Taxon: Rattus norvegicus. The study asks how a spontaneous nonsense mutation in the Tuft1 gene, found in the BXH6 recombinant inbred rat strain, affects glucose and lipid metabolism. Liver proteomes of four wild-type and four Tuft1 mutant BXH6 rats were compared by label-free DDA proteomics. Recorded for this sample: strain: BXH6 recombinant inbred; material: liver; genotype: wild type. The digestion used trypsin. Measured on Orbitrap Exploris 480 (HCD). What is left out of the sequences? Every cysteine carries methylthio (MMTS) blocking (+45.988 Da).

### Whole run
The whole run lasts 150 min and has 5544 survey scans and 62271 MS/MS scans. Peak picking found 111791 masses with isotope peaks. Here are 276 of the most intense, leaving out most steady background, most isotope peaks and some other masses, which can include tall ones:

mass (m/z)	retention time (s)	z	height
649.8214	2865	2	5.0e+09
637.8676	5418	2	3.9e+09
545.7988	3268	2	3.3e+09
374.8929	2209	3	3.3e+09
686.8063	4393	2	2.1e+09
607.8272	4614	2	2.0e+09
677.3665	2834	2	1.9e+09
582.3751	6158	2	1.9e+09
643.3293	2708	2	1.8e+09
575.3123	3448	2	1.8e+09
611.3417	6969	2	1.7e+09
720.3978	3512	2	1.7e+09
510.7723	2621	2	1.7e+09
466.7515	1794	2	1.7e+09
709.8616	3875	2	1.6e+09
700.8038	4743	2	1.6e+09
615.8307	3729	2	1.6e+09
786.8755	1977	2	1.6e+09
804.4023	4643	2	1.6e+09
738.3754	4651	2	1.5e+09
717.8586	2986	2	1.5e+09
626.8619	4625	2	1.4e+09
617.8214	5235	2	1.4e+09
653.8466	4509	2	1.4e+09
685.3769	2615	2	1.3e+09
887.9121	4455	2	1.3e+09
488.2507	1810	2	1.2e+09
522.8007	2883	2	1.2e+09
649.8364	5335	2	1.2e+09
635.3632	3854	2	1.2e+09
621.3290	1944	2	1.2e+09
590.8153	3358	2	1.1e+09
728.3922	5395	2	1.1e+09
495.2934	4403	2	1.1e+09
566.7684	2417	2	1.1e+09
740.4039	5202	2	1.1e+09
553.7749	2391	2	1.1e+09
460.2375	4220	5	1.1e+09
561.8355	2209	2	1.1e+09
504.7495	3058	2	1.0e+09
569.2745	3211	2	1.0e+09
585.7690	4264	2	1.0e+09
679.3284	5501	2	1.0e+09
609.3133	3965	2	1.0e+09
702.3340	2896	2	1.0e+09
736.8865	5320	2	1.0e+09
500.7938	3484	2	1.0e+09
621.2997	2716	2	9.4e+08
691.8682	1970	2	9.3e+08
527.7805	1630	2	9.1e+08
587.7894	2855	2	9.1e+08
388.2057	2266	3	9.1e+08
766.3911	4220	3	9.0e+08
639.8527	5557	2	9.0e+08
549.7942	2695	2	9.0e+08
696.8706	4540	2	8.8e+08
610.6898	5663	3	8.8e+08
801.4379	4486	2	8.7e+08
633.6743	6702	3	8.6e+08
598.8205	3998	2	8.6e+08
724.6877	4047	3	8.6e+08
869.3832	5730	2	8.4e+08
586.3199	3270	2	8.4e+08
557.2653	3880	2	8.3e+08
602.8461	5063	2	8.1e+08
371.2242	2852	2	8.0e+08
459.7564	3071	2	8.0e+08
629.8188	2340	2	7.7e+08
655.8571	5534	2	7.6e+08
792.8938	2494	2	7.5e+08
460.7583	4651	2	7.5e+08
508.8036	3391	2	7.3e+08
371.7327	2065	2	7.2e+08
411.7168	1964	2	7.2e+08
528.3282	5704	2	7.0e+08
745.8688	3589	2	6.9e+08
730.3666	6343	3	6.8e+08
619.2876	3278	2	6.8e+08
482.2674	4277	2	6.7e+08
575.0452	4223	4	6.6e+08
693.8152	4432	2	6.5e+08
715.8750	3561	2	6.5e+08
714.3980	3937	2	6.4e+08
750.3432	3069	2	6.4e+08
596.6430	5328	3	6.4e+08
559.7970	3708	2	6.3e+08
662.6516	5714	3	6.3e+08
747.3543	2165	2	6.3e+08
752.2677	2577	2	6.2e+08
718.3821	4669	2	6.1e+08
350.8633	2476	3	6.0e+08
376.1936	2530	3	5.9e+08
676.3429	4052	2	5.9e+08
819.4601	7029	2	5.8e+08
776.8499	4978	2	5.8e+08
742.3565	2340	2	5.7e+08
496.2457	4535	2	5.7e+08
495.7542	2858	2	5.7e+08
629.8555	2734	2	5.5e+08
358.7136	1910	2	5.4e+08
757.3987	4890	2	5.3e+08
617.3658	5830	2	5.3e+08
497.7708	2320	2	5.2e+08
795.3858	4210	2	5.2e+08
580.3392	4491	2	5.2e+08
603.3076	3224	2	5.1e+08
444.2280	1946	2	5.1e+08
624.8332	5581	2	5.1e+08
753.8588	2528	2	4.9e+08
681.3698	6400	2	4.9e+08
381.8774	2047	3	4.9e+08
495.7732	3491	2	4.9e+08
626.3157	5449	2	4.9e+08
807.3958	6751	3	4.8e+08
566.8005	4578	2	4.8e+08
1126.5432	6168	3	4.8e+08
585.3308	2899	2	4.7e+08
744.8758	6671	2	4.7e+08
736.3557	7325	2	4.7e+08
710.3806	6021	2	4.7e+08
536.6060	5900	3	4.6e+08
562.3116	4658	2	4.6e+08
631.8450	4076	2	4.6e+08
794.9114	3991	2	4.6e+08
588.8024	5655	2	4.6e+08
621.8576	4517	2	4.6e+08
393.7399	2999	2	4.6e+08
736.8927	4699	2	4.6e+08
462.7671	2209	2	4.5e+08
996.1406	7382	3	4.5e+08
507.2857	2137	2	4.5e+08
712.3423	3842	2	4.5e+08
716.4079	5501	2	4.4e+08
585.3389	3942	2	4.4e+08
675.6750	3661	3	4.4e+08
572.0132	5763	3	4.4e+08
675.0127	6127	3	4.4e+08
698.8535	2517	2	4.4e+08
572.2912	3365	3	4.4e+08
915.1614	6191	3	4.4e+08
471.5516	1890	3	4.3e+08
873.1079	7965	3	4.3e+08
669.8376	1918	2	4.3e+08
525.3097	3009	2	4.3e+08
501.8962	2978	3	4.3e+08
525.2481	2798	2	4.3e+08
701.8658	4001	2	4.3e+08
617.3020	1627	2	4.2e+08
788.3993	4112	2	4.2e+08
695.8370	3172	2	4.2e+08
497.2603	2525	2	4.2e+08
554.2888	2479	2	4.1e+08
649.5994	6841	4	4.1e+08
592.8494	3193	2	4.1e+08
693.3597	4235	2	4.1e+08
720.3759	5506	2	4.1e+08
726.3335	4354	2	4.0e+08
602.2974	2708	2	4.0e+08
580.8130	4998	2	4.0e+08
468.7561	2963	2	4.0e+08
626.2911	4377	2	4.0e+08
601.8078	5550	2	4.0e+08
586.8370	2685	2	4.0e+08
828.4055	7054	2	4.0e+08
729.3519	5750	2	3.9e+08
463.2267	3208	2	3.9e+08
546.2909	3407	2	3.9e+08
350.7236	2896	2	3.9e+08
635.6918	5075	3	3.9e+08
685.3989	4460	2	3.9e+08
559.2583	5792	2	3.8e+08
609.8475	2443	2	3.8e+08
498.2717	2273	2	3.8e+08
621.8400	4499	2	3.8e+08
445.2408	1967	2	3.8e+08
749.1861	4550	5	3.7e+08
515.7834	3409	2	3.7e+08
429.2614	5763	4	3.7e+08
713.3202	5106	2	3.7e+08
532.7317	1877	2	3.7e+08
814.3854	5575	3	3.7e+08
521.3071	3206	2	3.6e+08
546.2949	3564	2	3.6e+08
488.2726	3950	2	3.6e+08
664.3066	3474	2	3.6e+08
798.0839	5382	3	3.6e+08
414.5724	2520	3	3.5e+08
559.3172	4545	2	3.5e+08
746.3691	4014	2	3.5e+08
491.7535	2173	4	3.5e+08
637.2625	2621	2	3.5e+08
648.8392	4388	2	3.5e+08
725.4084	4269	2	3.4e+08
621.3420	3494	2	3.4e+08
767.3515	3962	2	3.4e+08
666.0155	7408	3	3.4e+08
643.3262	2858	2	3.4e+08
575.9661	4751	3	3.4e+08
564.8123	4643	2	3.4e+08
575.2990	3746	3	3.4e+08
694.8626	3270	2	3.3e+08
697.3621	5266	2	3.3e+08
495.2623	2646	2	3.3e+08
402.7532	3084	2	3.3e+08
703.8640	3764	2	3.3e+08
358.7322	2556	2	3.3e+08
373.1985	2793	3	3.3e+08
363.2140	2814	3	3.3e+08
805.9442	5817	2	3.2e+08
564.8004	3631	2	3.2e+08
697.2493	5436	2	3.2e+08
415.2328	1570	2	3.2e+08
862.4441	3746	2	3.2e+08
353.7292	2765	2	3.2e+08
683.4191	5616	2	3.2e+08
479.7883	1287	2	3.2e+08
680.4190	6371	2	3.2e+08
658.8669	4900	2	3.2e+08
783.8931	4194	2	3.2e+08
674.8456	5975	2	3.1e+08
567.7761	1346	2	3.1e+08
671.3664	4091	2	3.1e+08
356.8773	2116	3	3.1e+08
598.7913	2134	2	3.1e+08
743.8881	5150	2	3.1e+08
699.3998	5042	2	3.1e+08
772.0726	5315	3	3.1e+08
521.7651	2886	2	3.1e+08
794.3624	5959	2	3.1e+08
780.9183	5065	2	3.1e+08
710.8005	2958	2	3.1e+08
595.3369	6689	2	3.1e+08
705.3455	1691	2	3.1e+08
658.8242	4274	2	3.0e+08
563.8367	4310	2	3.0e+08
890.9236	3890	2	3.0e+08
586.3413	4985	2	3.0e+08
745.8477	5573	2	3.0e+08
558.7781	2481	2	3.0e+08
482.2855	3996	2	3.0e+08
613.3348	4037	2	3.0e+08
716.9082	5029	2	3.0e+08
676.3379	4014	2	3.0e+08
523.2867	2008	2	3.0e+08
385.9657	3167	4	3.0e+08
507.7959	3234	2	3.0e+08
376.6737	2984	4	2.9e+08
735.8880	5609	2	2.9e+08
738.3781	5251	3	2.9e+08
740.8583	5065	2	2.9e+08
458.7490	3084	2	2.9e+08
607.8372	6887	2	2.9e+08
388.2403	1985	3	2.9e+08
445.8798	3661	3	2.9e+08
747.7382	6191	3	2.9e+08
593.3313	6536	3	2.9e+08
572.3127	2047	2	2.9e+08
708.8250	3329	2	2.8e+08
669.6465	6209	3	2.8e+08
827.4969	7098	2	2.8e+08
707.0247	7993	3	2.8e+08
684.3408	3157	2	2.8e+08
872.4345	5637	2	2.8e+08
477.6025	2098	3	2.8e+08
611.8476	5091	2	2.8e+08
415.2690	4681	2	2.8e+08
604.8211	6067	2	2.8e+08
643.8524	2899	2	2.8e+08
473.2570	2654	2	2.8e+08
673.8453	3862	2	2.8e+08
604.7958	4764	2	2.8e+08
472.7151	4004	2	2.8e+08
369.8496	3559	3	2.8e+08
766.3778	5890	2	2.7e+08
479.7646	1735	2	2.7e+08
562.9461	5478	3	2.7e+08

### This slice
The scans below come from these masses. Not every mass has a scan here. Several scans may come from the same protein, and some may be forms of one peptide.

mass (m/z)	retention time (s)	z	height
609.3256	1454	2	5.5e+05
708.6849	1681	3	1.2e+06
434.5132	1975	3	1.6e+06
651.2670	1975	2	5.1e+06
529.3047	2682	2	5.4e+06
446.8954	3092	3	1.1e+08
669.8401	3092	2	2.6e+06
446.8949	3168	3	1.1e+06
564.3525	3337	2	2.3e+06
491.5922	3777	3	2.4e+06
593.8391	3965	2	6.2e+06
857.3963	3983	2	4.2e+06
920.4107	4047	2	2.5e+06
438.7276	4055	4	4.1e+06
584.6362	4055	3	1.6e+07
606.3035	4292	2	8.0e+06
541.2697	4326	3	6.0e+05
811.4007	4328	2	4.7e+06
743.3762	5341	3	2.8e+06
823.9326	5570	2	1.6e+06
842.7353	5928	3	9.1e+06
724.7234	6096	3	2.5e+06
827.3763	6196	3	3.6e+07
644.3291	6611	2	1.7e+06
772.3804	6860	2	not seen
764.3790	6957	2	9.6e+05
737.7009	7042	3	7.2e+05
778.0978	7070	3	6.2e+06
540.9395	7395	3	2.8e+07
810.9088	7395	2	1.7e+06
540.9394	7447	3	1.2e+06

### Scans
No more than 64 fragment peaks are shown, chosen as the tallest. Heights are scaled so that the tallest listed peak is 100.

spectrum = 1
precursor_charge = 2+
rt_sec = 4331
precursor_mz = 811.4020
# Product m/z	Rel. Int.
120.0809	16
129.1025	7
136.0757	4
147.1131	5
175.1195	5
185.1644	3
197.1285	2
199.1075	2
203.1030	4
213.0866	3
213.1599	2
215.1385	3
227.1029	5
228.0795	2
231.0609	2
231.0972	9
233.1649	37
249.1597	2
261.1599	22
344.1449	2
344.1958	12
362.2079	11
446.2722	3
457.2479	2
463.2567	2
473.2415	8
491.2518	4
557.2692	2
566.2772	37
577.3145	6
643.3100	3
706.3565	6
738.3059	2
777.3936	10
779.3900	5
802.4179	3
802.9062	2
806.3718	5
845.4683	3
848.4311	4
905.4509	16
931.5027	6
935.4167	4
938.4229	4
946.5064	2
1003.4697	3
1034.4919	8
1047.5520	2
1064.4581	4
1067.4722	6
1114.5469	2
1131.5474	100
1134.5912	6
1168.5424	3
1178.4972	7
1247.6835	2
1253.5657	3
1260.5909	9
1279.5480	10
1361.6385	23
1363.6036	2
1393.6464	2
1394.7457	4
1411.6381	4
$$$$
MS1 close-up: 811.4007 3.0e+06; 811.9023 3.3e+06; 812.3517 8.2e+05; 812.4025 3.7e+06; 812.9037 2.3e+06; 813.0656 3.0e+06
Match: FITEPEGAAEMGTLR
Confidence: very high, 99%
From: Cingulin (Cgn, A0ABK0LBY8)
Interpreted peaks:
120.0809 Imm-F
175.1195 y1
197.1285 internal IT-H2O
199.1075 internal EP-CO
203.1030 internal TE-CO
213.0866 internal TE-H2O
215.1385 internal IT
227.1029 internal EP
231.0972 internal TE
233.1649 a2
261.1599 b2
344.1958 b3-H2O
362.2079 b3
446.2722 y4
463.2567 a4
473.2415 b4-H2O
491.2518 b4
557.2692 y11-H2O 2+
566.2772 y11 2+
577.3145 y5
706.3565 y6
777.3936 y7
848.4311 y8
905.4509 y9
1034.4919 y10
1131.5474 y11
1260.5909 y12
1361.6385 y13

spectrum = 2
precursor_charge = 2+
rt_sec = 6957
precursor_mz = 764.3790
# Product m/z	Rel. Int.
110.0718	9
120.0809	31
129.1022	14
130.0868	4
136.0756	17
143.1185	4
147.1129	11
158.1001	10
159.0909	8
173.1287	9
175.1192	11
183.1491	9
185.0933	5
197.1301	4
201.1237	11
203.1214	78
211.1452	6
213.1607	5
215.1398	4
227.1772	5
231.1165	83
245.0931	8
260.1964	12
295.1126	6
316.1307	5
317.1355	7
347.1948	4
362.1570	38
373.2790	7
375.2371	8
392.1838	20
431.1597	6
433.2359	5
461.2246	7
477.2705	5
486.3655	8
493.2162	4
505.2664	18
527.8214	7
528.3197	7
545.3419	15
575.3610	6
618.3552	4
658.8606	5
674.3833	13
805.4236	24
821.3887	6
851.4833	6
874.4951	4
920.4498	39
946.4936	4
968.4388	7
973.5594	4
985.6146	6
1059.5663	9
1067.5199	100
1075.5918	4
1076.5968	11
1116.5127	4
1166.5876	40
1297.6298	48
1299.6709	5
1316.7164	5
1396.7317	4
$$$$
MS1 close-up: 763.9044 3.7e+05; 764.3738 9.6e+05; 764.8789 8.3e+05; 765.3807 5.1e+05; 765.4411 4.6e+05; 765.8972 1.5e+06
Match: MVMVFDMEGLSLR
Confidence: very high, 99%
From: SEC14-like lipid binding 4 (Sec14l4, D3ZUU8)
Interpreted peaks:
120.0809 Imm-F
173.1287 internal LS-CO
175.1192 y1
201.1237 internal LS
203.1214 a2
231.1165 b2
362.1570 b3
375.2371 y3
461.2246 b4
528.3197 y5-NH3
545.3419 y5
674.3833 y6
805.4236 y7
920.4498 y8
1067.5199 y9
1166.5876 y10
1297.6298 y11

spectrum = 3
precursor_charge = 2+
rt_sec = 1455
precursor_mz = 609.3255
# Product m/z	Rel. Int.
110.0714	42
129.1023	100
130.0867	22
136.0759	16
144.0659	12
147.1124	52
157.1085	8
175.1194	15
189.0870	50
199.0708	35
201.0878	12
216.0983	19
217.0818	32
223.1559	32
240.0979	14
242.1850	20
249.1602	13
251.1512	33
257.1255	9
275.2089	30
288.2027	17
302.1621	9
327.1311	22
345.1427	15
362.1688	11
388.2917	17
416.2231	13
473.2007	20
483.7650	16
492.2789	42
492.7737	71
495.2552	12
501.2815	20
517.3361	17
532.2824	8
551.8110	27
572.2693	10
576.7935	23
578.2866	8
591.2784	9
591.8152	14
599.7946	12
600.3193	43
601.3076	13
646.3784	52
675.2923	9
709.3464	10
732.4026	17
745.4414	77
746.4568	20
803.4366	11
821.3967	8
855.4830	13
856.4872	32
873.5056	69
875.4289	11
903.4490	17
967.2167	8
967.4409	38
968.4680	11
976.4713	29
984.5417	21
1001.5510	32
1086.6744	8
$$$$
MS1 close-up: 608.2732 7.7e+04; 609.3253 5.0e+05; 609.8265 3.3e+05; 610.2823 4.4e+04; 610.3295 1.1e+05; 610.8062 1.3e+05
Match: DTQQVEELKK
Confidence: very high, 99%
From: Cingulin (Cgn, A0ABK0LBY8)
Interpreted peaks:
129.1023 y1-H2O
130.0867 y1-NH3
147.1124 y1
189.0870 a2
199.0708 b2-H2O
217.0818 b2
242.1850 internal LK
257.1255 internal QQ
275.2089 y2
327.1311 b3-H2O
345.1427 b3
388.2917 y3
473.2007 b4
492.2789 y8-H2O 2+
492.7737 y8-NH3 2+
501.2815 y8 2+
517.3361 y4
551.8110 y9 2+
572.2693 b5
600.3193 precursor-H2O 2+
646.3784 y5
745.4414 y6
855.4830 y7-H2O
856.4872 y7-NH3
873.5056 y7
984.5417 y8-NH3
1001.5510 y8

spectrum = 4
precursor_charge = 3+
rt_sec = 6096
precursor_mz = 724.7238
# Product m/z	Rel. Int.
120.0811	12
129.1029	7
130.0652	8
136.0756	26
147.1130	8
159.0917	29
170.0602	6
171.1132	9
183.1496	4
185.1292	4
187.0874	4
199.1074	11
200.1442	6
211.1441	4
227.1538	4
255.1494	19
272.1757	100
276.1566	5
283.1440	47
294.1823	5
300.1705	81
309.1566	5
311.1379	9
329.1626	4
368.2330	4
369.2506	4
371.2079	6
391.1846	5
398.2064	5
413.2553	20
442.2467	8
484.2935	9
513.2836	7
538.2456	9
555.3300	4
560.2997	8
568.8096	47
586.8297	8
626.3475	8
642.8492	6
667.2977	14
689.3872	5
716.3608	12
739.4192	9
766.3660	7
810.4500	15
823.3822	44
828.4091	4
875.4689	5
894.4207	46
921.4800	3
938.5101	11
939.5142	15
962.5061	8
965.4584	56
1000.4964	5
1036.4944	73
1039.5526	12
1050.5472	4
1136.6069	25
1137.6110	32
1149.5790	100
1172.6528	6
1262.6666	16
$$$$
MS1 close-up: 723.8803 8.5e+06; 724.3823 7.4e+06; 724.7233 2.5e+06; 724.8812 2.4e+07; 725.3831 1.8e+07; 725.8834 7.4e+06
Match: TPSVNTIDTAPLSSVDSLINK
Confidence: high, 90%
From: Cingulin (Cgn, A0ABK0LBY8)
Interpreted peaks:
129.1029 y1-H2O
147.1130 y1
171.1132 a2
199.1074 b2
586.8297 y11 2+
689.3872 y6
828.4091 b8
962.5061 y9
1000.4964 b10
1172.6528 y11
Probable second peptide in the scan: WLLAAAGVEFDEK [z=2] - y2 276.1566, b2 300.1705, y3 391.1846, b3 413.2553, b4 484.2935, b5 555.3300, y5 667.2977, y6 766.3660, y7 823.3822, y8 894.4207, y9 965.4584, y10 1036.4944, y11 1149.5790, y12 1262.6666

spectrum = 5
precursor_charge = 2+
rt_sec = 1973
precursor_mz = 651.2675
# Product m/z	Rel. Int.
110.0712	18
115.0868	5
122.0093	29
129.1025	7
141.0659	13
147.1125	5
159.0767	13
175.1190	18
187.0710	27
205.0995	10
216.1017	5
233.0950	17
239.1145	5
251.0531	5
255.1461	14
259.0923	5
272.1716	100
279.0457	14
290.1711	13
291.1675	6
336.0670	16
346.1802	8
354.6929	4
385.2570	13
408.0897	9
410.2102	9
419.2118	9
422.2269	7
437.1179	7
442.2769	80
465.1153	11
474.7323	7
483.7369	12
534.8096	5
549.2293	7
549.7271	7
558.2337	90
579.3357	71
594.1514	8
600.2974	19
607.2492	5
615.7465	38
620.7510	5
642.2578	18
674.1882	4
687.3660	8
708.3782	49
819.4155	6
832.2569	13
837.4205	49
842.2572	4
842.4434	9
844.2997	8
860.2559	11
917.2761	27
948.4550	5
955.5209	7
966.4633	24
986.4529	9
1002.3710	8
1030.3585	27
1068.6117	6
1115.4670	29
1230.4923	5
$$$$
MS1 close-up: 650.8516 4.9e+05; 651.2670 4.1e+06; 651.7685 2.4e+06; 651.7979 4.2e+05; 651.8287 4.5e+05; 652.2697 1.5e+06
Match: ADCEEEHGIPR
Confidence: very high, 99%
From: inorganic diphosphatase (Ppa2, D4A830)
Interpreted peaks:
110.0712 Imm-H
159.0767 a2
175.1190 y1
187.0710 b2
251.0531 internal CE-CO
255.1461 y2-NH3
259.0923 internal EE
272.1716 y2
279.0457 internal CE
290.1711 y5 2+
336.0670 b3
346.1802 y6-NH3 2+
354.6929 y6 2+
385.2570 y3
408.0897 internal CEE
410.2102 y7-H2O 2+
419.2118 y7 2+
437.1179 a4
442.2769 y4
465.1153 b4
474.7323 y8-H2O 2+
483.7369 y8 2+
549.2293 y9-H2O 2+
549.7271 y9-H2O 2+ 13C
558.2337 y9 2+
579.3357 y5
594.1514 b5
615.7465 y10 2+
642.2578 precursor-H2O 2+
708.3782 y6
819.4155 y7-H2O
832.2569 a7
837.4205 y7
860.2559 b7
917.2761 b8
948.4550 y8-H2O
966.4633 y8
1002.3710 a9
1030.3585 b9
1115.4670 y9
1230.4923 y10

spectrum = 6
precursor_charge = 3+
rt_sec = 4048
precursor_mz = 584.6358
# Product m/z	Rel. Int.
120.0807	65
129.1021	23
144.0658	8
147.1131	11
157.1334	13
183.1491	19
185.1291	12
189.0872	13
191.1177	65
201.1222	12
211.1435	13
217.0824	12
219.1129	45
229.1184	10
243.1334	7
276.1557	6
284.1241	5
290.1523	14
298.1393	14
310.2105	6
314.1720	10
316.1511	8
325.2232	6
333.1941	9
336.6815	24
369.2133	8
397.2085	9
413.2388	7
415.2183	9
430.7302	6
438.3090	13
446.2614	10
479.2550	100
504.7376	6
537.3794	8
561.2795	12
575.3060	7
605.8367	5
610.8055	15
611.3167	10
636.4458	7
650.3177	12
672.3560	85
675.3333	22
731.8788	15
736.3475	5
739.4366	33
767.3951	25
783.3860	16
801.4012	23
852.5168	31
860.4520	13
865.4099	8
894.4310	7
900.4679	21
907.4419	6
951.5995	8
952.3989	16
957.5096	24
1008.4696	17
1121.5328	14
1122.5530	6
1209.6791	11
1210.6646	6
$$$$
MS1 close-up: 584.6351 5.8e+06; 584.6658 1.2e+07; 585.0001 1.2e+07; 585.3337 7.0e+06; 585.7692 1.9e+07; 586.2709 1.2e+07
Match: AFALEVINSAHEHWK
Confidence: very high, 99%
From: inorganic diphosphatase (Ppa2, D4A830)
Interpreted peaks:
120.0807 Imm-F
129.1021 y1-H2O
147.1131 y1
191.1177 a2
219.1129 b2
290.1523 b3
314.1720 internal ALE
333.1941 y2
413.2388 internal ALEV
504.7376 y8 2+
561.2795 y9 2+
610.8055 y10 2+
675.3333 y11 2+
731.8788 y12 2+
736.3475 y5
767.3951 y13 2+
894.4310 y7
1008.4696 y8
1121.5328 y9

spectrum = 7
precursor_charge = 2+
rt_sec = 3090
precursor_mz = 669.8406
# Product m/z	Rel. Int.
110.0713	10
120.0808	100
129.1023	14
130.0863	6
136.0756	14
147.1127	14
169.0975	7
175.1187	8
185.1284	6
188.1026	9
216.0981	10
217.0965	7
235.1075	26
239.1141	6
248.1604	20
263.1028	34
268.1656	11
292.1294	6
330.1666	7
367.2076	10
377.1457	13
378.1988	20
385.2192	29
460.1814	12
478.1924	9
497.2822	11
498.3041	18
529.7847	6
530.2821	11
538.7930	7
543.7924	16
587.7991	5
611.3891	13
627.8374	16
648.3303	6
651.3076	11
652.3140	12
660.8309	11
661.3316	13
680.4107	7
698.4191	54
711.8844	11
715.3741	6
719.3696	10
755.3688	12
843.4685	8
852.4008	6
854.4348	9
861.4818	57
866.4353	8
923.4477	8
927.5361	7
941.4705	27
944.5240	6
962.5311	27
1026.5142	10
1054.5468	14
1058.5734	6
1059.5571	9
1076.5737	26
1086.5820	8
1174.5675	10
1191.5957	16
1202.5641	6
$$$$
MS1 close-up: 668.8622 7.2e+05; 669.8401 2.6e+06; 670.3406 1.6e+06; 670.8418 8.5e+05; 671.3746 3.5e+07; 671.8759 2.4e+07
Match: FDNTYSLLHTK
Confidence: very high, 99%
From: SEC14-like lipid binding 4 (Sec14l4, D3ZUU8)
Interpreted peaks:
110.0713 Imm-H
120.0808 Imm-F
129.1023 y1-H2O
130.0863 y1-NH3
136.0756 Imm-Y
147.1127 y1
188.1026 internal NT-CO
216.0981 internal NT
235.1075 a2
239.1141 internal HT
248.1604 y2
263.1028 b2
367.2076 y3-H2O
377.1457 b3
385.2192 y3
460.1814 b4-H2O
478.1924 b4
498.3041 y4
529.7847 y9-H2O 2+
530.2821 y9-NH3 2+
538.7930 y9 2+
611.3891 y5
660.8309 precursor-H2O 2+
661.3316 precursor-H2O 2+ 13C
680.4107 y6-H2O
698.4191 y6
843.4685 y7-H2O
861.4818 y7
944.5240 y8-H2O
962.5311 y8
1076.5737 y9
1191.5957 y10

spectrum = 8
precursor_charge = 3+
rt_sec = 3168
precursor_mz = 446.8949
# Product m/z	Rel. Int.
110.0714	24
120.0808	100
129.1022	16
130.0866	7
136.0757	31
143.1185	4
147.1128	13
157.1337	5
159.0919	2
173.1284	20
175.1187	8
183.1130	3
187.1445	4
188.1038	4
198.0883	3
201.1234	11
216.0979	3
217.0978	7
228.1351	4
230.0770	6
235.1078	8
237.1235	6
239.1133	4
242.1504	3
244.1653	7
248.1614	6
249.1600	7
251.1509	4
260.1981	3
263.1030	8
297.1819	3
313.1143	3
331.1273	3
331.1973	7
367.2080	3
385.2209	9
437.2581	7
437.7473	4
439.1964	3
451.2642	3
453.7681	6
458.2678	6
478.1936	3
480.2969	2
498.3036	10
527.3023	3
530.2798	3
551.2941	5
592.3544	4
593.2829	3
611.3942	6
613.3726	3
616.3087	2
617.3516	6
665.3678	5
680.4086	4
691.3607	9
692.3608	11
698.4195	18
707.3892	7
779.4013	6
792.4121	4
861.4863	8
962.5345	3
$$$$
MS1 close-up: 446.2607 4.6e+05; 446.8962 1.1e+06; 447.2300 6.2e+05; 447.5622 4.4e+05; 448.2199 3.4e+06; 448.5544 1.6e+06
The same neutral mass as scan 7, at another charge. Recurring here: that scan's y1, y2, y3, y4, y5, y6, y7 and y8.
Match: FDNTYSLLHTK
Confidence: very high, 99%
From: SEC14-like lipid binding 4 (Sec14l4, D3ZUU8)
Interpreted peaks:
110.0714 Imm-H
120.0808 Imm-F
129.1022 y1-H2O
130.0866 y1-NH3
136.0757 Imm-Y
147.1128 y1
173.1284 internal SL-CO
183.1130 internal SL-H2O
188.1038 internal NT-CO
198.0883 internal NT-H2O
201.1234 internal SL
216.0979 internal NT
230.0770 internal DN
235.1078 a2
239.1133 internal HT
248.1614 y2
251.1509 internal LH
263.1030 b2
313.1143 internal DNT-H2O
331.1273 internal DNT
367.2080 y3-H2O
385.2209 y3
451.2642 internal SLLH
478.1936 b4
480.2969 y4-H2O
498.3036 y4
530.2798 y9-NH3 2+
611.3942 y5
680.4086 y6-H2O
698.4195 y6
861.4863 y7
962.5345 y8

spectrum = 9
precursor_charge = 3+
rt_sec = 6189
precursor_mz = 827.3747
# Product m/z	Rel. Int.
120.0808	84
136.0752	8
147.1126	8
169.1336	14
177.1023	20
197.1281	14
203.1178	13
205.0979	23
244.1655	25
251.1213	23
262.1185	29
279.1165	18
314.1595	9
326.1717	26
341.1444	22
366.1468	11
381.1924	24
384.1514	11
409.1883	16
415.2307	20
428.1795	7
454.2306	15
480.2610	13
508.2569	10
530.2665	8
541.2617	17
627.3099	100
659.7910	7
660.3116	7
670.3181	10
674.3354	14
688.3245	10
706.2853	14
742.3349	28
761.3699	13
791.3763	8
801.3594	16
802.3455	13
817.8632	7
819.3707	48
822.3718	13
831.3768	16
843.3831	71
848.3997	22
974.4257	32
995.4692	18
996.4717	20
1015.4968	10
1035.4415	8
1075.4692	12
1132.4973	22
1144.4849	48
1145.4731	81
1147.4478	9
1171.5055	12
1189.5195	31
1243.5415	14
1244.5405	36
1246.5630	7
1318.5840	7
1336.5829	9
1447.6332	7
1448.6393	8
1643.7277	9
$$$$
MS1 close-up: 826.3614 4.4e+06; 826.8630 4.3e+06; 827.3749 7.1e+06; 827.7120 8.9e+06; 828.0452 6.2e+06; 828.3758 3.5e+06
Match: FMSPDQLPVEFGGTMTDPDGNPK
Confidence: very high, 99%
From: SEC14-like lipid binding 4 (Sec14l4, D3ZUU8)
Interpreted peaks:
120.0808 Imm-F
147.1126 y1
169.1336 internal PV-CO
197.1281 internal PV
244.1655 y2
251.1213 a2
279.1165 b2
314.1595 y6 2+
326.1717 internal PVE
341.1444 internal PDQ
366.1468 b3
384.1514 internal PDGN
415.2307 y4
428.1795 internal SPDQ
454.2306 internal PDQL
627.3099 y6
659.7910 y13-H2O 2+
706.2853 b6
742.3349 y7
791.3763 a7
801.3594 b7-H2O
802.3455 b7-NH3
819.3707 b7
822.3718 y16-H2O 2+
831.3768 y16 2+
843.3831 y8
974.4257 y9
1015.4968 b9
1075.4692 y10
1132.4973 y11
1171.5055 y12-H2O
1189.5195 y12
1318.5840 y13-H2O
1336.5829 y13
1643.7277 y16-H2O
Probable second peptide in the scan: GFGFVCFSSPEEATK [z=2] - b2 205.0979, b3 262.1185, b4 409.1883, b5 508.2569, y6 674.3354, y7 761.3699, y8 848.3997, y9 995.4692, y11 1243.5415

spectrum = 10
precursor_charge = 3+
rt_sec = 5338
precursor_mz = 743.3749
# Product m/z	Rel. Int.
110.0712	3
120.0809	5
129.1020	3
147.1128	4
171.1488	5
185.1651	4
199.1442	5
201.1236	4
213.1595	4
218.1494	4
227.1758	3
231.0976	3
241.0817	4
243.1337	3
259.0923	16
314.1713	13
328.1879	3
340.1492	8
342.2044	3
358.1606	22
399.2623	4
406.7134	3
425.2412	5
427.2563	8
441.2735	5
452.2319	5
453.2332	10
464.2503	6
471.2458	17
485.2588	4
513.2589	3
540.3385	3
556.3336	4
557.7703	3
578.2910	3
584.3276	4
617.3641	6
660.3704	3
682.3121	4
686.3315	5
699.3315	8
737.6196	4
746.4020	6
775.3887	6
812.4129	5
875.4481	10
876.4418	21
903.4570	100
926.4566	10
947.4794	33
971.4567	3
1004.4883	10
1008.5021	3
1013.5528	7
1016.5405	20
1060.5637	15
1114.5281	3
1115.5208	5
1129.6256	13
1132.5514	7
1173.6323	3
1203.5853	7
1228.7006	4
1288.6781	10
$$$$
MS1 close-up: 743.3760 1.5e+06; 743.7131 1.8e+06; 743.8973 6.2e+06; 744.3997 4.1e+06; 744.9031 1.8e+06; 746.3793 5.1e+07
Match: QQLEEALNVAQEEEGSLAAAK
Confidence: very high, 99%
From: Cingulin (Cgn, A0ABK0LBY8)
Interpreted peaks:
129.1020 y1-H2O
147.1128 y1
201.1236 y2-NH3
218.1494 y2
557.7703 y11-H2O 2+
617.3641 y7
699.3315 b6
746.4020 y8
812.4129 b7
875.4481 y9
926.4566 b8
1004.4883 y10
1008.5021 b9-NH3
1114.5281 y11-H2O
1115.5208 y11-NH3
1132.5514 y11
1203.5853 y12
Probable second peptide in the scan: EEVLLPLDNPYGK [z=2] - b2 259.0923, b3 358.1606, y4 464.2503, b4 471.2458, y5 578.2910, b5 584.3276, y8 903.4570, y9 1016.5405, y10 1129.6256, y11 1228.7006

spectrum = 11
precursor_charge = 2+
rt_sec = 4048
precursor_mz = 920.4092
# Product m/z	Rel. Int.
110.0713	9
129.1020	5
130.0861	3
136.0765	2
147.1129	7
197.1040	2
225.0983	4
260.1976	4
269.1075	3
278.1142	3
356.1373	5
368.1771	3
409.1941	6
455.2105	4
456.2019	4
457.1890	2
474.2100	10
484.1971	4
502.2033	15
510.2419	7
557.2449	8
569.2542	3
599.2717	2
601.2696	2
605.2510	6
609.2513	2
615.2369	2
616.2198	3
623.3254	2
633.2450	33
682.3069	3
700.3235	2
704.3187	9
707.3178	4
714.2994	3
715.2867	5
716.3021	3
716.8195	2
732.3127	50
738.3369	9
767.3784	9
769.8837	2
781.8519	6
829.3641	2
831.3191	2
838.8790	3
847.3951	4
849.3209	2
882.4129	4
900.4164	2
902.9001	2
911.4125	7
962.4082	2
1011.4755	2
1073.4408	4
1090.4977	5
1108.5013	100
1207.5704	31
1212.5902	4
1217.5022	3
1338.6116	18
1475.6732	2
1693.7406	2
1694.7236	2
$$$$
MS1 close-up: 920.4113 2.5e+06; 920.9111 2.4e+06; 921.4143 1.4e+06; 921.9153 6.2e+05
Match: YNSHMVPEDGSLTCLK
Confidence: very high, 99%
From: SEC14-like lipid binding 4 (Sec14l4, D3ZUU8)
Interpreted peaks:
110.0713 Imm-H
129.1020 y1-H2O
130.0861 y1-NH3
136.0765 Imm-Y
147.1129 y1
197.1040 internal SH-CO
225.0983 internal SH
260.1976 y2
269.1075 internal HM
278.1142 b2
356.1373 internal SHM
368.1771 internal HMV
409.1941 y3
455.2105 internal SHMV
474.2100 a4
484.1971 b4-H2O
502.2033 b4
510.2419 y4
599.2717 internal PEDGSL
605.2510 a5
609.2513 b11 2+
615.2369 b5-H2O
616.2198 b5-NH3
623.3254 y5
633.2450 b5
704.3187 a6
707.3178 b13-H2O 2+
714.2994 b6-H2O
715.2867 b6-NH3
732.3127 b6
738.3369 y13 2+
767.3784 y7
781.8519 y14 2+
829.3641 b7
838.8790 y15 2+
882.4129 y8
911.4125 precursor-H2O 2+
1073.4408 b9
1090.4977 y10-H2O
1108.5013 y10
1207.5704 y11
1217.5022 b11
1338.6116 y12
1475.6732 y13

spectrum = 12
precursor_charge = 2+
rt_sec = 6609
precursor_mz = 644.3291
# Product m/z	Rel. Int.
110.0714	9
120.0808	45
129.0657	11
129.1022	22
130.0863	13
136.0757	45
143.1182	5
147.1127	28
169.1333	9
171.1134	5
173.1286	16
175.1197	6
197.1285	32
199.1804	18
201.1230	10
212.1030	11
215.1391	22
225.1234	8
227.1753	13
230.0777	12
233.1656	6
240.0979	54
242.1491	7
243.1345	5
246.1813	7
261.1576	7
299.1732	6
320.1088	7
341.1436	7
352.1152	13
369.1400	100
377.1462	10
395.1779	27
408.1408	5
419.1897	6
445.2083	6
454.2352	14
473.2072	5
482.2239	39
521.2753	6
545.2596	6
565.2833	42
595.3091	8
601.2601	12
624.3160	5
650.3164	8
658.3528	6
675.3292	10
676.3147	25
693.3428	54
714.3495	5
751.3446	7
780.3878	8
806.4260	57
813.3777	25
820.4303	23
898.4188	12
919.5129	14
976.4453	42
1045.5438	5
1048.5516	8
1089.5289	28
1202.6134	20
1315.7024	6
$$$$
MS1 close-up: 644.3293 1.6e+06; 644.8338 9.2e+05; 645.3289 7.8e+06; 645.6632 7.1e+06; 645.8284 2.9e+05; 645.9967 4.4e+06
Match: [Gln->pyro-Glu]-QQELIQGICVK
Confidence: very high, 99%
From: Sidoreflexin (Sfxn2, A6JHN0)
Interpreted peaks:
129.1022 y1-H2O
130.0863 y1-NH3
143.1182 internal GI-CO
147.1127 y1
171.1134 internal GI
199.1804 internal LI-CO
212.1030 a2
215.1391 internal EL-CO
225.1234 internal EL-H2O
227.1753 internal LI
240.0979 b2
242.1491 internal IQ
243.1345 internal EL
246.1813 y2
299.1732 internal IQG
320.1088 internal GIC
341.1436 a3
352.1152 b3-NH3
369.1400 b3
395.1779 y3
482.2239 b4
565.2833 y5
595.3091 b5
676.3147 y6-NH3
693.3428 y6
780.3878 b7
806.4260 y7
919.5129 y8
1048.5516 y9

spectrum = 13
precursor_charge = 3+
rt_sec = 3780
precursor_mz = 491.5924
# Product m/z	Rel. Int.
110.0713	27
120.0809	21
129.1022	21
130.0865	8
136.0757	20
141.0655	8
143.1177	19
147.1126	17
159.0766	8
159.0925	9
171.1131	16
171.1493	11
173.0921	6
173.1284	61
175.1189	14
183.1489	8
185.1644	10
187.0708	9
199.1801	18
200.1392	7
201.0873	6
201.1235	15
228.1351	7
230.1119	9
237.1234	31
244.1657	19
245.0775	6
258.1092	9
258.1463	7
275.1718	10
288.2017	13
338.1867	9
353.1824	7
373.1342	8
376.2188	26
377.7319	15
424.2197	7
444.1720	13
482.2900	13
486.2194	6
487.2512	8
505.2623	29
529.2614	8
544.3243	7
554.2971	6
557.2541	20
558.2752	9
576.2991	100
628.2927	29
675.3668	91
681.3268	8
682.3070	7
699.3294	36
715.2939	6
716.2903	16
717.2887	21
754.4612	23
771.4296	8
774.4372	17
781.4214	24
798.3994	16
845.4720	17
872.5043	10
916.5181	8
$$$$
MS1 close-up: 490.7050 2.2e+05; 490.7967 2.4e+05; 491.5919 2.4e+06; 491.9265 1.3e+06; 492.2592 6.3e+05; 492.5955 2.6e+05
Match: ADADLAAATGLEQVK
Confidence: very high, 98%
From: Protein CUSTOS (Custos, Q5I034)
Interpreted peaks:
129.1022 y1-H2O
130.0865 y1-NH3
147.1126 y1
159.0766 a2
187.0708 b2
230.1119 a3
258.1092 b3
373.1342 b4
486.2194 b5
529.2614 a6
557.2541 b6
628.2927 b7
681.3268 b8-H2O
699.3294 b8
774.4372 y7
845.4720 y8
916.5181 y9

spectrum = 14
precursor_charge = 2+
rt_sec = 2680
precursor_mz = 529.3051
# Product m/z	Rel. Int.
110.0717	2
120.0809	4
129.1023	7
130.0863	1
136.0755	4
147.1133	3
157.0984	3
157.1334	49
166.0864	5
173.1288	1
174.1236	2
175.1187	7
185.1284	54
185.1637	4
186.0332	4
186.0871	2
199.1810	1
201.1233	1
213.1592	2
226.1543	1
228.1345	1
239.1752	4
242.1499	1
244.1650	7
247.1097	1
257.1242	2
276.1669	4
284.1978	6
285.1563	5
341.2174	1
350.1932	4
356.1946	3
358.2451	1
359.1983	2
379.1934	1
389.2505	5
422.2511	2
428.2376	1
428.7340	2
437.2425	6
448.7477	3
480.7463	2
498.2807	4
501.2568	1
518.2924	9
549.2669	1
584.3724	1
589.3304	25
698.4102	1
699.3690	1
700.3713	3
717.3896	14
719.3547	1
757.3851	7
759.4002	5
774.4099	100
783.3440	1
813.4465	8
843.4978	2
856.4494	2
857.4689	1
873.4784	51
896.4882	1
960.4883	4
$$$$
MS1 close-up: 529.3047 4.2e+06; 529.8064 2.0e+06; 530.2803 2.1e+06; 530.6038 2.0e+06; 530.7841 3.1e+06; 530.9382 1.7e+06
Match: ALVGQAELTR
Confidence: very high, 99%
From: Cingulin (Cgn, A0ABK0LBY8)
Interpreted peaks:
129.1023 internal VG-CO
157.0984 internal VG
157.1334 a2
175.1187 y1
185.1284 b2
185.1637 internal LV-CO
186.0871 internal GQ
213.1592 internal LV
257.1242 internal GQA
276.1669 y2
284.1978 b3
285.1563 internal VGQ
341.2174 b4
350.1932 y6-H2O 2+
356.1946 internal VGQA
359.1983 y6 2+
379.1934 y7-NH3 2+
389.2505 y3
428.2376 y8-H2O 2+
428.7340 y8-NH3 2+
437.2425 y8 2+
518.2924 y4
589.3304 y5
717.3896 y6
757.3851 y7-NH3
774.4099 y7
856.4494 y8-NH3
873.4784 y8

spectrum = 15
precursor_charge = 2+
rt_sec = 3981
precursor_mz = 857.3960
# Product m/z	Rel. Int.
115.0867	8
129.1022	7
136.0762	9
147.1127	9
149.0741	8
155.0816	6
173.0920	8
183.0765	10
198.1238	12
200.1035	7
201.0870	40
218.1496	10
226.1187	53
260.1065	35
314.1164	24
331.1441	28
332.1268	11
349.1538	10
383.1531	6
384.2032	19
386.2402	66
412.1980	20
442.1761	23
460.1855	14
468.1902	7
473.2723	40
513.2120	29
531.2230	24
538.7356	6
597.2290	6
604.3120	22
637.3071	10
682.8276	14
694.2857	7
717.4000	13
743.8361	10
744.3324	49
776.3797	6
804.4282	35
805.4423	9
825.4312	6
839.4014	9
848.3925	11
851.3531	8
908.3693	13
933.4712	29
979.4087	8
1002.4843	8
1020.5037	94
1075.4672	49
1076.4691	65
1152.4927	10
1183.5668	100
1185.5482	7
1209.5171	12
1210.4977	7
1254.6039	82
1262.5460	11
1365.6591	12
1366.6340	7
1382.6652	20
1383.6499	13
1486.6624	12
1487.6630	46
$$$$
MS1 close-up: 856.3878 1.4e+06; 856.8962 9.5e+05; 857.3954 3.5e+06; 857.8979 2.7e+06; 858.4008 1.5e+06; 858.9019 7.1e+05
Match: EAMQAYSESLMSPAAK
Confidence: very high, 99%
From: Scavenger receptor class B member 1 (Scarb1, P97943)
Interpreted peaks:
129.1022 y1-H2O
136.0762 Imm-Y
147.1127 y1
173.0920 a2
183.0765 b2-H2O
200.1035 internal QA
201.0870 b2
218.1496 y2
260.1065 internal MQ
314.1164 b3-H2O
331.1441 internal AMQ
332.1268 b3
386.2402 y4
442.1761 b4-H2O
460.1855 b4
473.2723 y5
513.2120 b5-H2O
531.2230 b5
604.3120 y6
682.8276 y13-H2O 2+
694.2857 b6
717.4000 y7
804.4282 y8
848.3925 precursor-H2O 2+
933.4712 y9
1002.4843 y10-H2O
1020.5037 y10
1183.5668 y11
1254.6039 y12
1382.6652 y13

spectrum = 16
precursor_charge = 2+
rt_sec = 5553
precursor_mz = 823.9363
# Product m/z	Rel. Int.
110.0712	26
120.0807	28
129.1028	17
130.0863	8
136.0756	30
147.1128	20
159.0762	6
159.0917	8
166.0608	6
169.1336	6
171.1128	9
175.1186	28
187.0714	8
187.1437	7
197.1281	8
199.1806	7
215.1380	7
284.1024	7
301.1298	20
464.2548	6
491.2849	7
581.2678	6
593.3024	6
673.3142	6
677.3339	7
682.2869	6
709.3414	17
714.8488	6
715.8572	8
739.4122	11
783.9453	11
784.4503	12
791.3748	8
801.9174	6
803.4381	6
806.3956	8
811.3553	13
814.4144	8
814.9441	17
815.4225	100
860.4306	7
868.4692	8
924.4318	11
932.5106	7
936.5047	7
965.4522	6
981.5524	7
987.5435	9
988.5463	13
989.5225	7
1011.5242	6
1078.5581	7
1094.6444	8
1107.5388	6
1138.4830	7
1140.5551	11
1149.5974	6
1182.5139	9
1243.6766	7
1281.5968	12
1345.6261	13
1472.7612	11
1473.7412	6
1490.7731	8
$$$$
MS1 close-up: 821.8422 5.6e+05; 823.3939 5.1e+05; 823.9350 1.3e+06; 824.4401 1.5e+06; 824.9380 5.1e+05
Match: RVNQAIWLLCTGAR
Confidence: very high, 99%
From: Small ribosomal subunit protein uS7 (Rps5, P24050)
Interpreted peaks:
159.0917 Imm-W
175.1186 y1
491.2849 b8 2+
814.9441 precursor-H2O 2+
815.4225 precursor-NH3 2+
868.4692 b7
965.4522 y8
981.5524 b8
1078.5581 y9
1094.6444 b9
1149.5974 y10
1472.7612 b13
1473.7412 y13-NH3
1490.7731 y13

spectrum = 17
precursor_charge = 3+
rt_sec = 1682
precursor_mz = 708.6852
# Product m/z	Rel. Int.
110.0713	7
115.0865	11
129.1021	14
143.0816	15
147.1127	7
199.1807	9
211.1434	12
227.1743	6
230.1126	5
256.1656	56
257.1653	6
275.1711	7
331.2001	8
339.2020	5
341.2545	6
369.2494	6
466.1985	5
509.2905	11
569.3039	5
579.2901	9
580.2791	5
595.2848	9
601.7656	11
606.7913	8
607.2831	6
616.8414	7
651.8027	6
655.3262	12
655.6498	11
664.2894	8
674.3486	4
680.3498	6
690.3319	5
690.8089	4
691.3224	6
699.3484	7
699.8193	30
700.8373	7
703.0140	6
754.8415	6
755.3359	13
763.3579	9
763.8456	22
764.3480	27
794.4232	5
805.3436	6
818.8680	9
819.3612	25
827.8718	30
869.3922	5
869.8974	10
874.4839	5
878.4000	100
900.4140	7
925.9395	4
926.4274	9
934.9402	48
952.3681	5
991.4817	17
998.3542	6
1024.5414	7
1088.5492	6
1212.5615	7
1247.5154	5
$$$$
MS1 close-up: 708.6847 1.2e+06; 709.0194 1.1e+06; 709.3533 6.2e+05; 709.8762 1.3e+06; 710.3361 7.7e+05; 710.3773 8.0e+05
Match: AALLTQQADSSEDREPHQK
Confidence: very high, 99%
From: Zinc phosphodiesterase ELAC protein 2 (Elac2, Q8CGS5)
Interpreted peaks:
110.0713 Imm-H
115.0865 a2
129.1021 y1-H2O
143.0816 b2
147.1127 y1
199.1807 internal LL-CO
227.1743 internal LL
230.1126 internal TQ
256.1656 b3
275.1711 y2
341.2545 a4
369.2494 b4
690.8089 y12-H2O 2+
699.8193 y12 2+
754.8415 y13-H2O 2+
755.3359 y13-NH3 2+
763.8456 y13 2+
764.3480 y13 2+ 13C
794.4232 y6
818.8680 y14-H2O 2+
819.3612 y14-NH3 2+
827.8718 y14 2+
869.3922 y15-H2O 2+
878.4000 y15 2+
925.9395 y16-H2O 2+
926.4274 y16-NH3 2+
934.9402 y16 2+
991.4817 y17 2+
1212.5615 y10

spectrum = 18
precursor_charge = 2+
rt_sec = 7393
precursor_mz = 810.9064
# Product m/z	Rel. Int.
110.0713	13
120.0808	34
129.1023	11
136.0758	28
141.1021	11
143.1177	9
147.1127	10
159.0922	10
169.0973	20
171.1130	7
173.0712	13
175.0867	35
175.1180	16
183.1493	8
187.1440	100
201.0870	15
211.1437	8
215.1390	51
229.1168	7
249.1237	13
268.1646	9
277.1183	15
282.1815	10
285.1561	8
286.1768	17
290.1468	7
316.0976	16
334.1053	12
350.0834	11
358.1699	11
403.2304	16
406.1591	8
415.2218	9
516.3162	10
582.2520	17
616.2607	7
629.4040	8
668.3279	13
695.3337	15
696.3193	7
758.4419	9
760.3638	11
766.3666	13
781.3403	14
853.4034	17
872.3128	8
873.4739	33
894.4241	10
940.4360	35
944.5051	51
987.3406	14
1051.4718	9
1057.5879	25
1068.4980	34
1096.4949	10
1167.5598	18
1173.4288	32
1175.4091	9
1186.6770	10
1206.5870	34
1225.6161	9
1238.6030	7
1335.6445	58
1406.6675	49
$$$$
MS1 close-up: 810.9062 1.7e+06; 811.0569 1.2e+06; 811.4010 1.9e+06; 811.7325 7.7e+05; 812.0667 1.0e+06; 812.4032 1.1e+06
Match: TIAECLADELINAAK
Confidence: very high, 99%
From: a variant or close relative of Small ribosomal subunit protein uS7 (Rps5, P24050)
Interpreted peaks:
129.1023 y1-H2O
147.1127 y1
187.1440 a2
201.0870 internal AE
215.1390 b2
268.1646 b3-H2O
286.1768 b3
350.0834 internal AEC
403.2304 y4
415.2218 b4
516.3162 y5
629.4040 y6
668.3279 y12 2+
695.3337 y13-NH3 2+
758.4419 y7
873.4739 y8
944.5051 y9
1057.5879 y10
1206.5870 y11
1335.6445 y12
1406.6675 y13

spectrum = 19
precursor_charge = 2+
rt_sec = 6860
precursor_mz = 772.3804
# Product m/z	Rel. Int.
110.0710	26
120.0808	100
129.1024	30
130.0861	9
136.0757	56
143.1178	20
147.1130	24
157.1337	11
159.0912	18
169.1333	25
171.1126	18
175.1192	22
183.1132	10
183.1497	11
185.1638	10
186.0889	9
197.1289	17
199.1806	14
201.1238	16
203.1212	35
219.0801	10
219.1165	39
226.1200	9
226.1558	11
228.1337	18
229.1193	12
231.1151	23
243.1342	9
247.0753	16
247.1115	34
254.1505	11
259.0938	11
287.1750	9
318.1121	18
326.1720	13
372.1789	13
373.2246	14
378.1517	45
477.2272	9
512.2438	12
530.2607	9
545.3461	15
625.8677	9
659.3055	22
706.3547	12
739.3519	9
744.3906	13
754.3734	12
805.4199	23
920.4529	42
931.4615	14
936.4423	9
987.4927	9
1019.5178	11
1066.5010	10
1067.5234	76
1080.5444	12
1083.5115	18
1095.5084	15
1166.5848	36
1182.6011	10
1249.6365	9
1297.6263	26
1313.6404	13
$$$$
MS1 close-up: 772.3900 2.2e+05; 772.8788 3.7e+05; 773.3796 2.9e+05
Against scan 2, the neutral mass is about 16.00 Da heavier. The peaks in common include that scan's y1, y5, y7, y8, y9, y10 and y11. Moved by the same mass: that scan's b2 to 247.1115, b3 to 378.1517, b4 to 477.2272.
Match: M[Oxidation]VMVFDMEGLSLR
Confidence: moderate, 75%
Also possible: MVM[Oxidation]VFDMEGLSLR, very low, 15%
From: SEC14-like lipid binding 4 (Sec14l4, D3ZUU8)
Interpreted peaks for the first candidate:
120.0808 Imm-F
175.1192 y1
183.1132 b2-CH4SO
219.1165 a2
247.1115 b2
318.1121 internal MEG
378.1517 b3
477.2272 b4
545.3461 y5
805.4199 y7
920.4529 y8
1067.5234 y9
1166.5848 y10
1297.6263 y11

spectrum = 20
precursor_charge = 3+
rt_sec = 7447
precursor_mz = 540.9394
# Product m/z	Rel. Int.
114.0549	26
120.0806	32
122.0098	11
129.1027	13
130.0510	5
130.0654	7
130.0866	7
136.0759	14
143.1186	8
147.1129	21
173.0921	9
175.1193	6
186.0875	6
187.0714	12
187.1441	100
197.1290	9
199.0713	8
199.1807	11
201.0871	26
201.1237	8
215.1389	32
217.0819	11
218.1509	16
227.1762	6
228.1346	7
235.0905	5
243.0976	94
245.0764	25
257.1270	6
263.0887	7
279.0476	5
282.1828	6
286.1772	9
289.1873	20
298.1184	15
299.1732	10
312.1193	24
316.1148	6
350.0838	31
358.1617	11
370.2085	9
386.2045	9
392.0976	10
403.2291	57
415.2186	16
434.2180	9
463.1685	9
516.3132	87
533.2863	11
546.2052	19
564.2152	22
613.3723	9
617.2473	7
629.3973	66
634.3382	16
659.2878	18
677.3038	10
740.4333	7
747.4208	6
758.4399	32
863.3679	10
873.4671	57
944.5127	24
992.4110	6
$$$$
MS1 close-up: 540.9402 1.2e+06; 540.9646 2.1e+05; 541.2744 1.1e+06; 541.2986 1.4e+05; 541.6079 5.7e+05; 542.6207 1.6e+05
The same neutral mass as scan 18, at another charge. Recurring here: that scan's b4, y1, y4, y5, y6, y7, y8 and y9.
Match: TIAECLADELINAAK
Confidence: very high, 99%
From: a variant or close relative of Small ribosomal subunit protein uS7 (Rps5, P24050)
Interpreted peaks:
129.1027 y1-H2O
130.0866 y1-NH3
147.1129 y1
173.0921 internal AE-CO
186.0875 internal NA
187.0714 internal AD
187.1441 a2
197.1290 b2-H2O
199.1807 internal LI-CO
201.0871 internal AE
201.1237 y2-NH3
215.1389 b2
217.0819 internal DE-CO
218.1509 y2
227.1762 internal LI
228.1346 internal IN
245.0764 internal DE
257.1270 internal NAA
263.0887 internal CL
279.0476 internal EC
286.1772 b3
289.1873 y3
299.1732 internal INA
316.1148 internal ADE
350.0838 internal AEC
358.1617 internal DEL
370.2085 internal INAA
386.2045 y4-NH3
403.2291 y4
415.2186 b4
463.1685 internal IAEC
516.3132 y5
546.2052 b5-H2O
564.2152 b5
629.3973 y6
659.2878 b6-H2O
677.3038 b6
740.4333 y7-H2O
758.4399 y7
863.3679 b8
873.4671 y8
944.5127 y9
992.4110 b9

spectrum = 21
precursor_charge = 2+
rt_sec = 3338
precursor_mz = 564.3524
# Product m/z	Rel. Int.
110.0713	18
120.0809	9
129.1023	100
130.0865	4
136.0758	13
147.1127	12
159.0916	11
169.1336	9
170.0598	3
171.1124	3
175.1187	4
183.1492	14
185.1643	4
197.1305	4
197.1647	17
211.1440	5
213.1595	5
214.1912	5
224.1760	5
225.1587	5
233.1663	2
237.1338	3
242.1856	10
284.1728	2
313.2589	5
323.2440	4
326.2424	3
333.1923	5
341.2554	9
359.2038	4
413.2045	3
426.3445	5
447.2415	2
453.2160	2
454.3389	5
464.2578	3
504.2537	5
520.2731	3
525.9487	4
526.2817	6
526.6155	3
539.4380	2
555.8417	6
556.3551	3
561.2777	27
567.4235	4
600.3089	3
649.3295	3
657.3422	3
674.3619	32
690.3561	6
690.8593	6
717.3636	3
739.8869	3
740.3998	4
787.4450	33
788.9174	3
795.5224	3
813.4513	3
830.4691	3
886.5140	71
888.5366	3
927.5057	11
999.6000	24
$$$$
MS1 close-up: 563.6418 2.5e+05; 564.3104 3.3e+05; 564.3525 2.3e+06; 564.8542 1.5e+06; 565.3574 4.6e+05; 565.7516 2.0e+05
Match: KIVILGGNWK
Confidence: very high, 99%
From: SEC14-like lipid binding 4 (Sec14l4, D3ZUU8)
Interpreted peaks:
129.1023 y1-H2O
130.0865 y1-NH3
147.1127 y1
159.0916 Imm-W
171.1124 internal LG
185.1643 internal IV-CO
213.1595 internal IV
214.1912 a2
224.1760 b2-H2O
225.1587 b2-NH3
242.1856 b2
313.2589 a3
323.2440 b3-H2O
326.2424 internal IVI
333.1923 y2
341.2554 b3
426.3445 a4
454.3389 b4
504.2537 y4
555.8417 precursor-NH3 2+
561.2777 y5
567.4235 b5
657.3422 y6-NH3
674.3619 y6
787.4450 y7
886.5140 y8
999.6000 y9

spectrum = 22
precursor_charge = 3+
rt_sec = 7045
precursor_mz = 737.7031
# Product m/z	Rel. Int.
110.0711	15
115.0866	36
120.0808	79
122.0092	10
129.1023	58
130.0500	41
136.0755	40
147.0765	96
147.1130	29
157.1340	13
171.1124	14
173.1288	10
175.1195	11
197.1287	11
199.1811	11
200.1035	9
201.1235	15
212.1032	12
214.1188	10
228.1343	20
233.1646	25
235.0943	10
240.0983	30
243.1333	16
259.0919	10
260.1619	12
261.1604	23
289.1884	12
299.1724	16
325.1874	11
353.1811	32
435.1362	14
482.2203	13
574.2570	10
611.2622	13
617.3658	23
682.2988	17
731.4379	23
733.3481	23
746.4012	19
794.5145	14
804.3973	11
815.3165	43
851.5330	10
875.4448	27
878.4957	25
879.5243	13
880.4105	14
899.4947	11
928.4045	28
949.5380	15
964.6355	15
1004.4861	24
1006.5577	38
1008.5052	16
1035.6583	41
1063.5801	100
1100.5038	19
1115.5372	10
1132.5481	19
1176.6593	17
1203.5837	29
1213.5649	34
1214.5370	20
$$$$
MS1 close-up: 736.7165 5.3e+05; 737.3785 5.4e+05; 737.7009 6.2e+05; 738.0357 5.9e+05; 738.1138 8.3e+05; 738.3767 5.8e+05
Relative to scan 10, this peptide measures about 17.02 Da lighter. Shared peaks include scan 10's y1, y7, y8, y9, y10, y11 and y12.
Match: [Gln->pyro-Glu]-QQLEEALNVAQEEEGSLAAAK
Confidence: very high, 99%
From: Cingulin (Cgn, A0ABK0LBY8)
Interpreted peaks:
129.1023 y1-H2O
147.1130 y1
201.1235 y2-NH3
212.1032 a2
214.1188 internal AAA
240.0983 b2
289.1884 y3
299.1724 internal ALN
325.1874 a3
353.1811 b3
482.2203 b4
611.2622 b5
617.3658 y7
682.2988 b6
746.4012 y8
875.4448 y9
1004.4861 y10
1008.5052 b9
1115.5372 y11-NH3
1132.5481 y11
1203.5837 y12

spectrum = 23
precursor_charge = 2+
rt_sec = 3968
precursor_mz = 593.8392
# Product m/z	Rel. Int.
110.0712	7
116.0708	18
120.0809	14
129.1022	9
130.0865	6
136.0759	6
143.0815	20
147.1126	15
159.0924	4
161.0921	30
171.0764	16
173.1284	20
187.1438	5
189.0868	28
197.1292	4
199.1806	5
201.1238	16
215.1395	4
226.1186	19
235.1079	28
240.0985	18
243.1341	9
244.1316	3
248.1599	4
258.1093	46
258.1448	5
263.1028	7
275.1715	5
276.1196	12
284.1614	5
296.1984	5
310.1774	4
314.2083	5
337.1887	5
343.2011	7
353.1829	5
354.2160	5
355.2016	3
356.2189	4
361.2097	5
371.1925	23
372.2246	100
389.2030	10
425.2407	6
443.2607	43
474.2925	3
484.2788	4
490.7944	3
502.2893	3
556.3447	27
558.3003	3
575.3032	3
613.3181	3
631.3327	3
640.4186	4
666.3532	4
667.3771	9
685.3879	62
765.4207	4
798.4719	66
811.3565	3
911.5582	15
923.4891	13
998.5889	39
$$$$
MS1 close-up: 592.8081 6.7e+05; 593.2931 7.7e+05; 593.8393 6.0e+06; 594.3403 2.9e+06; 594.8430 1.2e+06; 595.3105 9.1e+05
Match: STSLLELAPQK
Confidence: very high, 99%
From: Cingulin (Cgn, A0ABK0LBY8)
Interpreted peaks:
129.1022 y1-H2O
130.0865 y1-NH3
147.1126 y1
161.0921 a2
171.0764 b2-H2O
173.1284 internal SL-CO
189.0868 b2
201.1238 internal SL
215.1395 internal LE-CO
226.1186 internal PQ
243.1341 internal LE
258.1093 b3-H2O
258.1448 y2-NH3
275.1715 y2
276.1196 b3
296.1984 internal SLL-H2O
314.2083 internal SLL
343.2011 y6 2+
354.2160 y3-H2O
355.2016 y3-NH3
356.2189 internal LLE
361.2097 a4
371.1925 b4-H2O
372.2246 y3
389.2030 b4
443.2607 y4
474.2925 a5
484.2788 b5-H2O
490.7944 y9-H2O 2+
502.2893 b5
556.3447 y5
613.3181 b6-H2O
631.3327 b6
667.3771 y6-H2O
685.3879 y6
798.4719 y7
911.5582 y8
998.5889 y9

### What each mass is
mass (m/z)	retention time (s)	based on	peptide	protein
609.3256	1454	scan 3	DTQQVEELKK	Cgn
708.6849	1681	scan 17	AALLTQQADSSEDREPHQK	Elac2
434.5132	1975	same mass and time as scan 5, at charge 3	ADCEEEHGIPR	Ppa2
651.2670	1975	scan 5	ADCEEEHGIPR	Ppa2
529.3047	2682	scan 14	ALVGQAELTR	Cgn
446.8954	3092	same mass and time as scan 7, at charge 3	FDNTYSLLHTK	Sec14l4
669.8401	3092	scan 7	FDNTYSLLHTK	Sec14l4
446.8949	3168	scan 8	FDNTYSLLHTK	Sec14l4
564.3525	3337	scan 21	KIVILGGNWK	Sec14l4
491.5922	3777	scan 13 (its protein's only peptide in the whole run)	ADADLAAATGLEQVK	Custos (rests on one peptide)
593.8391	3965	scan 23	STSLLELAPQK	Cgn
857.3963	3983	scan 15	EAMQAYSESLMSPAAK	Scarb1
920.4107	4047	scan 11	YNSHMVPEDGSLTCLK	Sec14l4
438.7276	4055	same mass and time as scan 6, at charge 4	AFALEVINSAHEHWK	Ppa2
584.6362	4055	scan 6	AFALEVINSAHEHWK	Ppa2
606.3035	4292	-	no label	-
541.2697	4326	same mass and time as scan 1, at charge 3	FITEPEGAAEMGTLR	Cgn
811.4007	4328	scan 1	FITEPEGAAEMGTLR	Cgn
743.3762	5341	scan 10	QQLEEALNVAQEEEGSLAAAK	Cgn
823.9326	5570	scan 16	RVNQAIWLLCTGAR	Rps5
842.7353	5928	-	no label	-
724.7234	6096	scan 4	TPSVNTIDTAPLSSVDSLINK	Cgn
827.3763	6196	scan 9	FMSPDQLPVEFGGTMTDPDGNPK	Sec14l4
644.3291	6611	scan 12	[Gln->pyro-Glu]-QQELIQGICVK	Sfxn2
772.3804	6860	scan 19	M[Oxidation]VMVFDMEGLSLR (site uncertain)	Sec14l4
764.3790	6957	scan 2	MVMVFDMEGLSLR	Sec14l4
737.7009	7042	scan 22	[Gln->pyro-Glu]-QQLEEALNVAQEEEGSLAAAK	Cgn
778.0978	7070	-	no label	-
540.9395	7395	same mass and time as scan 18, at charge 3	TIAECLADELINAAK	a variant or close relative of Rps5
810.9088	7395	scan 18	TIAECLADELINAAK	a variant or close relative of Rps5
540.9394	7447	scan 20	TIAECLADELINAAK	a variant or close relative of Rps5

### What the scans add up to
- Scans 1, 3, 4, 10, 14, 22 and 23: 6 peptides of Cingulin (Cgn, A0ABK0LBY8). These scans cover residues 17-31, 148-179, 351-360, 633-642 and 785-805 of its 1213 residues.
- Scans 2, 7, 8, 9, 11, 19 and 21: 5 peptides of SEC14-like lipid binding 4 (Sec14l4, D3ZUU8). These scans cover residues 149-161, 216-225, 231-253, 342-357 and 365-375 of its 412 residues.
- Scans 5 and 6: 2 peptides of inorganic diphosphatase (Ppa2, D4A830). These scans cover residues 65-75 and 257-271 of its 329 residues.
- Scans 16, 18 and 20: 2 peptides of Small ribosomal subunit protein uS7 (Rps5, P24050) or of its close relatives.